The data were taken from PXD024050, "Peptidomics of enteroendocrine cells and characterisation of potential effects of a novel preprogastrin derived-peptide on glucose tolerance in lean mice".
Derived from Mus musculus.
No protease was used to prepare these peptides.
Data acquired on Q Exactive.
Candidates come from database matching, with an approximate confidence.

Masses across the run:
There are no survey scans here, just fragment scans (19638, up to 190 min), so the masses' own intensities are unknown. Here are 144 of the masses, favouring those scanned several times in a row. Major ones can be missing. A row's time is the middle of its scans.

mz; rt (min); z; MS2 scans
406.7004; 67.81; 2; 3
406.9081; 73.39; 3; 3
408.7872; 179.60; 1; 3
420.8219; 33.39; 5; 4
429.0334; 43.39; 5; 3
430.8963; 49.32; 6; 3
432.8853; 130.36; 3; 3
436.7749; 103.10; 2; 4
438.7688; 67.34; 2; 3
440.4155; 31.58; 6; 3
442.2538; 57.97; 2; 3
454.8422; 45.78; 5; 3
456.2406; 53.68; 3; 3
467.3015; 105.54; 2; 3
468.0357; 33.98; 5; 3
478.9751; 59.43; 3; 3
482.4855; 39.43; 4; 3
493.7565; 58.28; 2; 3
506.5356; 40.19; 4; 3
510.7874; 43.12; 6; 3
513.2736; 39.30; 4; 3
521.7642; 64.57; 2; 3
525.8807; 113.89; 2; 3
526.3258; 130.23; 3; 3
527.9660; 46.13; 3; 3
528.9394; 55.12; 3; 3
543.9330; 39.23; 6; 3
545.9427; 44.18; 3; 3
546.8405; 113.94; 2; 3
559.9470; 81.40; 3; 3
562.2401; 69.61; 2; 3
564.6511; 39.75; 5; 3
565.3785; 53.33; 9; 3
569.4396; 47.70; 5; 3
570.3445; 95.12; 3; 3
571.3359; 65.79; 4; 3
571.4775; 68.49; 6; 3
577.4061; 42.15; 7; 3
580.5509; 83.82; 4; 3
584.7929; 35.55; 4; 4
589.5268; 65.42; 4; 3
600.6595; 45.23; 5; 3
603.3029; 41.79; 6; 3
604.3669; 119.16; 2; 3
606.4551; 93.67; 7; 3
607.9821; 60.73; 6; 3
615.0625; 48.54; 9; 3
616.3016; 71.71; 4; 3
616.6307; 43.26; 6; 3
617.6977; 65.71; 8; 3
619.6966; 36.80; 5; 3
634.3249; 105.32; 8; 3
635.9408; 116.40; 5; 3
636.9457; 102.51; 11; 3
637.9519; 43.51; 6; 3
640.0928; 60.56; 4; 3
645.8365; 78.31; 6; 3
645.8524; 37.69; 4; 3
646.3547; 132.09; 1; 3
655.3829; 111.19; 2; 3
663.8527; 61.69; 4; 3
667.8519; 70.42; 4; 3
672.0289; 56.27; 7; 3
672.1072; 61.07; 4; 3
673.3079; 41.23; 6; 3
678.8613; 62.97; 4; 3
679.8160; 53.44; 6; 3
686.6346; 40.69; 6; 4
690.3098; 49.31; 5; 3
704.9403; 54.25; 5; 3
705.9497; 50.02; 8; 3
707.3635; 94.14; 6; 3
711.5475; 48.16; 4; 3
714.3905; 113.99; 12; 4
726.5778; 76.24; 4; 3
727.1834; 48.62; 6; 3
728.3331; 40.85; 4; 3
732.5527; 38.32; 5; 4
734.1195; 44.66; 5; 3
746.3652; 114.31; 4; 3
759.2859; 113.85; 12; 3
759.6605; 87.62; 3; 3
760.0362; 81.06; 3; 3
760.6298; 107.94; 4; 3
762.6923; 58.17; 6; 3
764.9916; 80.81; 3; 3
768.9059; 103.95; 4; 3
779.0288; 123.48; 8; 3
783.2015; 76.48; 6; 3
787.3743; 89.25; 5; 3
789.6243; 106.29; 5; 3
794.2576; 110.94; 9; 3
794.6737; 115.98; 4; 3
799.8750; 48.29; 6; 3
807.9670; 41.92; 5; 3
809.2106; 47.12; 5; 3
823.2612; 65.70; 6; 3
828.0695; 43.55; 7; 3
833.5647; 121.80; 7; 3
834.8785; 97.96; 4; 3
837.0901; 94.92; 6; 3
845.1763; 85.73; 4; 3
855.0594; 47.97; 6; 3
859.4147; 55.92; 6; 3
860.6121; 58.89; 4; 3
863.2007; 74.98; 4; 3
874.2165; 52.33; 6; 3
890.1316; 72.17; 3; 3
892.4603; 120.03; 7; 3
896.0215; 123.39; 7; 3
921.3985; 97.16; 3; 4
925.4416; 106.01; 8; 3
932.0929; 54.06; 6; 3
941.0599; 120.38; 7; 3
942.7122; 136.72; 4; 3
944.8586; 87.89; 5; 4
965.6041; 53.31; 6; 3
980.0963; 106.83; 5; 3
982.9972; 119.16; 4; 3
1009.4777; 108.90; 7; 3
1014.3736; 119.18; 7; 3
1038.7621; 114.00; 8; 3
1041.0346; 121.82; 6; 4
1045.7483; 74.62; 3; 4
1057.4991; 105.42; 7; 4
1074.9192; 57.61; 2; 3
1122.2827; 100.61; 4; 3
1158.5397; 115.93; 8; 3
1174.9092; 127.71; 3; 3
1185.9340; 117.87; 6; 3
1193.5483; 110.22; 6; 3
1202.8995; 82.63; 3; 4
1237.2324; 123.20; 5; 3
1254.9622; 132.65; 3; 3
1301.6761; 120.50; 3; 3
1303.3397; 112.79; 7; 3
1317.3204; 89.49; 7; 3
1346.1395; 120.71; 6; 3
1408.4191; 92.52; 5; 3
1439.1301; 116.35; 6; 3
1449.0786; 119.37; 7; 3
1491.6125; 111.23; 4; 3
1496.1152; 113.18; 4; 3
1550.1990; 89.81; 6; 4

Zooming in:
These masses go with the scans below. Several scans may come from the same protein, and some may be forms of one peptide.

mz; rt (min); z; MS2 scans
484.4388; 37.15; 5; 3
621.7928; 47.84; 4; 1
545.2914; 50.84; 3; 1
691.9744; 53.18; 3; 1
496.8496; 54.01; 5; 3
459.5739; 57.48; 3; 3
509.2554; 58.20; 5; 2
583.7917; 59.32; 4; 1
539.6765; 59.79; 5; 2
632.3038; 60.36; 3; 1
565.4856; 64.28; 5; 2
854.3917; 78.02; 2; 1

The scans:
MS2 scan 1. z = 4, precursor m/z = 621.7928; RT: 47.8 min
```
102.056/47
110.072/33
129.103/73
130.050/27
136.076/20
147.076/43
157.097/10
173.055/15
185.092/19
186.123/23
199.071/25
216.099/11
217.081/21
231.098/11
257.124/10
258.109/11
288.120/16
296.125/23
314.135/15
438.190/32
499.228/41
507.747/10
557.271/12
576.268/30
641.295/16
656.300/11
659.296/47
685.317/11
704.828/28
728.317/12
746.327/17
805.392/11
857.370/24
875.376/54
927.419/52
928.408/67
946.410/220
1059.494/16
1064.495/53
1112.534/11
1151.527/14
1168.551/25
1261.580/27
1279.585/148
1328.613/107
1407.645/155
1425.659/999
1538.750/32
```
Fragment ions: 147.076 -> y1 | 499.228 -> y4 | 927.419 -> y8 | 1112.534 -> y10 | 1328.613 -> y12 | 1425.659 -> y13 | 1538.750 -> y14 | 805.392 -> y15++ | 173.055 -> b2 | 659.296 -> b7 | 746.327 -> b8 | 875.376 -> b9 | 438.190 -> b9++ | 946.410 -> b10 | 1059.494 -> b11 | 130.050 -> y1-NH3 | 257.124 -> y2-H2O | 258.109 -> y2-NH3 | 656.300 -> y12-NH3++ | 1407.645 -> y13-H2O | 704.828 -> y13-NH3++ | 641.295 -> b7-H2O | 728.317 -> b8-H2O | 857.370 -> b9-H2O | 928.408 -> b10-H2O | 157.097 -> int PS-CO | 185.092 -> int PS | 186.123 -> int GK | 199.071 -> int SE-H2O | 216.099 -> int SQ | 217.081 -> int SE | 231.098 -> int TE | 288.120 -> int EAS | 296.125 -> int PSE-H2O | 314.135 -> int PSE | 102.056 -> imm E | 110.072 -> imm H
Likeliest peptide: GDGKTEASEALPSEGKGELEHSQQ, good
From: Chromogranin-A (Chga, P26339)

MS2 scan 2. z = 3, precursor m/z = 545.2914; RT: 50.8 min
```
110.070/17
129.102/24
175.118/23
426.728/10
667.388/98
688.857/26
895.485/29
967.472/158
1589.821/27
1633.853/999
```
Fragment ions: 175.118 -> y1 | 667.388 -> y6 | 688.857 -> y12++ | 426.728 -> b7++ | 967.472 -> b8 | 1633.853 -> precursor
Likeliest peptide: TRAYGFRDPGPQLR, good
From: Chromogranin-A (Chga, P26339)

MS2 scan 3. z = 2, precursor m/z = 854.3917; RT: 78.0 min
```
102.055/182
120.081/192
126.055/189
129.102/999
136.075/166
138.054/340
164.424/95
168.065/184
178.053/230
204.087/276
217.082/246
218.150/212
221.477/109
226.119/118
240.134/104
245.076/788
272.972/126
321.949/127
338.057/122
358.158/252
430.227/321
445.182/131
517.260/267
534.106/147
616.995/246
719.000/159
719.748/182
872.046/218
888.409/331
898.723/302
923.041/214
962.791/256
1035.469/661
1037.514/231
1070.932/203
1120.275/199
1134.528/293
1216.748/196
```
Fragment ions: 218.150 -> y2 | 430.227 -> y4 | 517.260 -> y5 | 888.409 -> y8 | 1035.469 -> y9 | 1134.528 -> y10 | 245.076 -> b2 | 358.158 -> b3 | 129.102 -> y1-H2O | 217.082 -> a2 | 102.055 -> imm E | 120.081 -> imm F
Likeliest peptide: DELSEVFENQSPDAK, firm
From: Chromogranin-A (Chga, P26339)

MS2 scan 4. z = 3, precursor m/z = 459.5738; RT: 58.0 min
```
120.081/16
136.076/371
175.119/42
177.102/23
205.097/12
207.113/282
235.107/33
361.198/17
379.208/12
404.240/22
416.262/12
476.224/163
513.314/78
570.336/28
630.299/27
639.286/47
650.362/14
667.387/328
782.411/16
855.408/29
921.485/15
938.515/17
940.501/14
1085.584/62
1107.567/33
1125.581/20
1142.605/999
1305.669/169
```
Fragment ions: 175.119 -> y1 | 416.262 -> y3 | 513.314 -> y4 | 570.336 -> y5 | 667.387 -> y6 | 782.411 -> y7 | 938.515 -> y8 | 1085.584 -> y9 | 1142.605 -> y10 | 1305.669 -> y11 | 235.107 -> b2 | 650.362 -> y6-NH3 | 921.485 -> y8-NH3 | 1125.581 -> y10-NH3 | 207.113 -> a2 | 177.102 -> int GF-CO | 205.097 -> int GF | 361.198 -> int GFR | 476.224 -> int GFRD | 120.081 -> imm F | 136.076 -> imm Y
Likeliest peptide: AYGFRDPGPQLR, firm
From: Chromogranin-A (Chga, P26339)

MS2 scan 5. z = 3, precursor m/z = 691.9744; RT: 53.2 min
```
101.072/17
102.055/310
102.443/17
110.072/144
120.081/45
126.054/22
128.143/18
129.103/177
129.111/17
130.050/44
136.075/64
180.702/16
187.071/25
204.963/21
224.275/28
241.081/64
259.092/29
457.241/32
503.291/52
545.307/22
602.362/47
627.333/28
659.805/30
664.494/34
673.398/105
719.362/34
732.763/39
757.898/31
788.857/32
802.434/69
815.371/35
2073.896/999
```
Fragment ions: 503.291 -> y4 | 602.362 -> y5 | 673.398 -> y6 | 802.434 -> y7 | 659.805 -> y11++ | 788.857 -> y13++ | 241.081 -> b2 | 129.103 -> y1-H2O | 457.241 -> y8-H2O++ | 2073.896 -> precursor | 101.072 -> imm Q | 102.055 -> imm E | 129.111 -> imm R
Likeliest peptide: (-17.03)-QEEKEEEEEEEAVAREK, good
From: Chromogranin-A (Chga, P26339)

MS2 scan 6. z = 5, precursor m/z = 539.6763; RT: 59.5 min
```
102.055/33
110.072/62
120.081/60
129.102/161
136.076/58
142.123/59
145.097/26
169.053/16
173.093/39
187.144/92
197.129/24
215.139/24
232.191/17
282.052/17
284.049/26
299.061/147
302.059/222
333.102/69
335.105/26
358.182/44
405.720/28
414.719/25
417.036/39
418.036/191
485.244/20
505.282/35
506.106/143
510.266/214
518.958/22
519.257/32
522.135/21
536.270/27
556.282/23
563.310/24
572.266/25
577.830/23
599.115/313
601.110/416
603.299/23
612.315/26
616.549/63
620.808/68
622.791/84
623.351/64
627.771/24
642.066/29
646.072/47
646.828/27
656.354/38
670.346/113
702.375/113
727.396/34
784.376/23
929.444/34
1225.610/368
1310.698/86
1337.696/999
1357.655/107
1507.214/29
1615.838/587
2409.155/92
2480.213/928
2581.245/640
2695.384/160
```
Fragment ions: 510.266 -> y4 | 623.351 -> y5 | 563.310 -> y9++ | 1337.696 -> y11 | 784.376 -> y13++ | 2409.155 -> y20 | 2480.213 -> y21 | 2581.245 -> y22 | 215.139 -> b2 | 1357.655 -> b12 | 102.055 -> y1-H2O | 612.315 -> y10-NH3++ | 197.129 -> b2-H2O | 1225.610 -> b11-NH3 | 187.144 -> a2 | 536.270 -> precursor-NH3^5 | 145.097 -> int TA-CO | 173.093 -> int TA | 120.081 -> imm F
Likeliest peptide: LTAEKRLEGEDDPDRSMKLSFRT, good
From: Chromogranin-A (Chga, P26339)

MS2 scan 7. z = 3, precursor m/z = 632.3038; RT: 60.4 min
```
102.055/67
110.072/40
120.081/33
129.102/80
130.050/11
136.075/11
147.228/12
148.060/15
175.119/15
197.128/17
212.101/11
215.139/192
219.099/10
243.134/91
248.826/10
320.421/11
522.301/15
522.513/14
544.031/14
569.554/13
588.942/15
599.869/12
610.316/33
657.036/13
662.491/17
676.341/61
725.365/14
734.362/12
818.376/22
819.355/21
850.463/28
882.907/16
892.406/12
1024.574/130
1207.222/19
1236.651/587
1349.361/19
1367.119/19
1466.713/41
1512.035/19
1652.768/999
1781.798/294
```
Fragment ions: 175.119 -> y1 | 522.301 -> y4 | 1024.574 -> y8 | 1236.651 -> y10 | 676.341 -> y11++ | 1466.713 -> y12 | 1652.768 -> y14 | 1781.798 -> y15 | 243.134 -> b2 | 850.463 -> y7-H2O | 610.316 -> y10-NH3++ | 818.376 -> y14-NH3++ | 882.907 -> y15-NH3++ | 215.139 -> a2 | 102.055 -> imm E | 120.081 -> imm F
Likeliest peptide: LEGEDDPDRSMKLSFR, firm
From: Chromogranin-A (Chga, P26339)

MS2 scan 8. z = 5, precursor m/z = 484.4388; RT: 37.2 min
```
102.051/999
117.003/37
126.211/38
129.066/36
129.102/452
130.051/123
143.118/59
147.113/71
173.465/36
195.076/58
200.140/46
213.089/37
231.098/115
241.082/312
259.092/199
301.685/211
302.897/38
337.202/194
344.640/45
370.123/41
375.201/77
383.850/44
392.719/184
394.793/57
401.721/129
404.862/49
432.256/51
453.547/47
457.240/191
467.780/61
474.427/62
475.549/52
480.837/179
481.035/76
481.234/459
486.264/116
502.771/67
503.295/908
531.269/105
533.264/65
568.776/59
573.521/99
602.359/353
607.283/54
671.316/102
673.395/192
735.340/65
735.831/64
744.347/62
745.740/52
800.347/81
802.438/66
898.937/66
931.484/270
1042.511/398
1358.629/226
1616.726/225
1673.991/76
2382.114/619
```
Against scan 5, this peptide measures about 344.26 Da heavier. Recurring here: scan 5's y4, y5, y6 and y7.
Fragment ions: 147.113 -> y1 | 432.256 -> y3 | 503.295 -> y4 | 602.359 -> y5 | 301.685 -> y5++ | 673.395 -> y6 | 337.202 -> y6++ | 802.438 -> y7 | 401.721 -> y7++ | 931.484 -> y8 | 200.140 -> b2 | 486.264 -> b8++ | 1358.629 -> b11 | 453.547 -> b11+++ | 744.347 -> b12++ | 1616.726 -> b13 | 129.102 -> y1-H2O | 392.719 -> y7-H2O++ | 457.240 -> y8-H2O++ | 1042.511 -> y9-H2O | 671.316 -> b11-NH3++ | 735.340 -> b12-H2O++ | 735.831 -> b12-NH3++ | 800.347 -> b13-NH3++ | 480.837 -> precursor-H2O^5 | 481.035 -> precursor-NH3^5 | 231.098 -> int EE-CO | 241.082 -> int EE-H2O | 259.092 -> int EE
Likeliest peptide: KAKQEEKEEEEEEEAVAREK, firm
From: Chromogranin-A (Chga, P26339)

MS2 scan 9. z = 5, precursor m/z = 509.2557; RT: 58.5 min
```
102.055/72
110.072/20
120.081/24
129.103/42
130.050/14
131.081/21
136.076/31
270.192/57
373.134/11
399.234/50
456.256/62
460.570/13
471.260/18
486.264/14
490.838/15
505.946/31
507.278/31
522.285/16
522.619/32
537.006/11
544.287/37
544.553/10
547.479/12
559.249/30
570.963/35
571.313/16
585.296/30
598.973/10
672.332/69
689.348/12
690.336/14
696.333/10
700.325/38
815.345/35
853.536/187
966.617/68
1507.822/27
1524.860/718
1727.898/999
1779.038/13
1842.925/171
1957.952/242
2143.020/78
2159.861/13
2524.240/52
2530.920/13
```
Fragment ions: 507.278 -> y8++ | 505.946 -> y12+++ | 544.287 -> y13+++ | 1727.898 -> y14 | 1842.925 -> y15 | 1957.952 -> y16 | 696.333 -> y17+++ | 270.192 -> b2 | 399.234 -> b3 | 456.256 -> b4 | 585.296 -> b5 | 700.325 -> b6 | 815.345 -> b7 | 672.332 -> a6 | 102.055 -> imm E | 120.081 -> imm F | 136.076 -> imm Y
Likeliest peptide: RLEGEDDPDRSMKLSFRTRAY, firm
From: Chromogranin-A (Chga, P26339)

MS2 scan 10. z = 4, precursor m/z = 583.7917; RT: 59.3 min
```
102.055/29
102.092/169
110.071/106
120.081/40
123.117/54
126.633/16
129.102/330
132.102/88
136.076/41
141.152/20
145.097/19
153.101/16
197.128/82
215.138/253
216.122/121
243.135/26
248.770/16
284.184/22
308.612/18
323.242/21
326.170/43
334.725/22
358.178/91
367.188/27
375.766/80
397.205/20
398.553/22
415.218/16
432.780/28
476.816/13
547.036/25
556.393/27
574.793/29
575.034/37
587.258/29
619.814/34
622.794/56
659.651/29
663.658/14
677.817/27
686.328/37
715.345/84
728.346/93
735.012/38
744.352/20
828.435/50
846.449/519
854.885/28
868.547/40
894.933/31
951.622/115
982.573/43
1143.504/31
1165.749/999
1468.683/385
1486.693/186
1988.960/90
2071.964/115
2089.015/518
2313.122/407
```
Fragment ions: 132.102 -> y1 | 846.449 -> y7 | 894.933 -> y15++ | 1988.960 -> y17 | 663.658 -> y17+++ | 243.135 -> b2 | 415.218 -> b4 | 828.435 -> b7 | 686.328 -> b12++ | 1486.693 -> b13 | 622.794 -> y11-H2O++ | 744.352 -> y13-NH3++ | 2071.964 -> y18-H2O | 326.170 -> b3-H2O | 397.205 -> b4-H2O | 619.814 -> b11-H2O++ | 677.817 -> b12-NH3++ | 1468.683 -> b13-H2O | 102.055 -> a1 | 215.138 -> a2 | 587.258 -> int PDRSM | 715.345 -> int PDRSMK
Likeliest peptide: ELTAEKRLEGEDDPDRSMKL, good
From: Chromogranin-A (Chga, P26339)

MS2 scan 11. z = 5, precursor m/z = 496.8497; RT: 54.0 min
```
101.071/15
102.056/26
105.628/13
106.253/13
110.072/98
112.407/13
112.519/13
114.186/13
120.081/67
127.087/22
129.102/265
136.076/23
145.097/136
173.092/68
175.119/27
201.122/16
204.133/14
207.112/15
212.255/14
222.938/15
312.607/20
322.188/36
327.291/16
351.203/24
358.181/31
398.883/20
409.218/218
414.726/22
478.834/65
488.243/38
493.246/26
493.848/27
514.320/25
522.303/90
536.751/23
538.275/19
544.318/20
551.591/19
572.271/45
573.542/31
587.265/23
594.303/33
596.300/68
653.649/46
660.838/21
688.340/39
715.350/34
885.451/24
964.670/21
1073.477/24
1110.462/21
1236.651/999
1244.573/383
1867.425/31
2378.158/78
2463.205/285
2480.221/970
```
Compared with scan 7, the neutral mass is about 585.32 Da heavier. Recurring here: scan 7's y1, y4 and y10.
Fragment ions: 175.119 -> y1 | 322.188 -> y2 | 409.218 -> y3 | 522.303 -> y4 | 1236.651 -> y10 | 551.591 -> y14+++ | 173.092 -> b2 | 414.726 -> b7++ | 1244.573 -> b11 | 653.649 -> b17+++ | 145.097 -> a2 | 493.246 -> precursor-H2O^5 | 2480.221 -> precursor | 201.122 -> int LS | 587.265 -> int PDRSM | 715.350 -> int PDRSMK | 102.056 -> imm E | 120.081 -> imm F
Likeliest peptide: TAEKRLEGEDDPDRSMKLSFR, good
From: Chromogranin-A (Chga, P26339)

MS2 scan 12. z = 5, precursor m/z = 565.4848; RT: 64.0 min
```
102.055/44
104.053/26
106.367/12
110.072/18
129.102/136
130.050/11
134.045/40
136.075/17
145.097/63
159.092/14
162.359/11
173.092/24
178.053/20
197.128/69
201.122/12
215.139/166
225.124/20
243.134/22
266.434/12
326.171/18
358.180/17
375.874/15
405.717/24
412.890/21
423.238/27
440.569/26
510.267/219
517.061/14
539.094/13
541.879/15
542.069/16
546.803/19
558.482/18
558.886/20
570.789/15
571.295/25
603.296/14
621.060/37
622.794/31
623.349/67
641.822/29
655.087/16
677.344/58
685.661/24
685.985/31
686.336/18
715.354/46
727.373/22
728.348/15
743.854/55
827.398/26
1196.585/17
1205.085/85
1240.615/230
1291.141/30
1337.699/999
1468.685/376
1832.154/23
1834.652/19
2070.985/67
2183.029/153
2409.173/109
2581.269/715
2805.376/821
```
Compared with scan 6, this peptide measures about 129.04 Da heavier. Recurring here: scan 6's y4, y5, y11, y20 and y22.
Fragment ions: 423.238 -> y3 | 510.267 -> y4 | 623.349 -> y5 | 375.874 -> y9+++ | 1240.615 -> y10 | 1337.699 -> y11 | 2409.173 -> y20 | 1205.085 -> y20++ | 827.398 -> y21+++ | 2581.269 -> y22 | 1291.141 -> y22++ | 517.061 -> y22^5 | 243.134 -> b2 | 686.336 -> b12++ | 743.854 -> b13++ | 1196.585 -> y20-NH3++ | 225.124 -> b2-H2O | 326.171 -> b3-H2O | 405.717 -> b7-H2O++ | 677.344 -> b12-H2O++ | 1468.685 -> b13-H2O | 2183.029 -> b19-H2O | 102.055 -> a1 | 215.139 -> a2 | 145.097 -> int TA-CO | 173.092 -> int TA | 201.122 -> int LS | 715.354 -> int PDRSMK | 104.053 -> imm M
Likeliest peptide: ELTAEKRLEGEDDPDRSMKLSFRT, good
From: Chromogranin-A (Chga, P26339)

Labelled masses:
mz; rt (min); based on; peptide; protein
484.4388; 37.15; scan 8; KAKQEEKEEEEEEEAVAREK; Chga
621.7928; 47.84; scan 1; GDGKTEASEALPSEGKGELEHSQQ; Chga
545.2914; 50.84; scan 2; TRAYGFRDPGPQLR; Chga
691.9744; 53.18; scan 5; (-17.03)-QEEKEEEEEEEAVAREK; Chga
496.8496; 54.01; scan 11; TAEKRLEGEDDPDRSMKLSFR; Chga
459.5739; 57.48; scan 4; AYGFRDPGPQLR; Chga
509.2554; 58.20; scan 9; RLEGEDDPDRSMKLSFRTRAY; Chga
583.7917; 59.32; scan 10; ELTAEKRLEGEDDPDRSMKL; Chga
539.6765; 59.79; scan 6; LTAEKRLEGEDDPDRSMKLSFRT; Chga
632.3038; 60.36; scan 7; LEGEDDPDRSMKLSFR; Chga
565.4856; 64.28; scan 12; ELTAEKRLEGEDDPDRSMKLSFRT; Chga
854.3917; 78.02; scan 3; DELSEVFENQSPDAK; Chga

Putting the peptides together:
- Scans 1, 2, 3, 4, 5, 6, 7, 8, 9, 10, 11 and 12: 12 peptides of Chromogranin-A (Chga, P26339). These scans cover residues 122-136, 232-251, 287-310 and 367-403 of its 463 residues.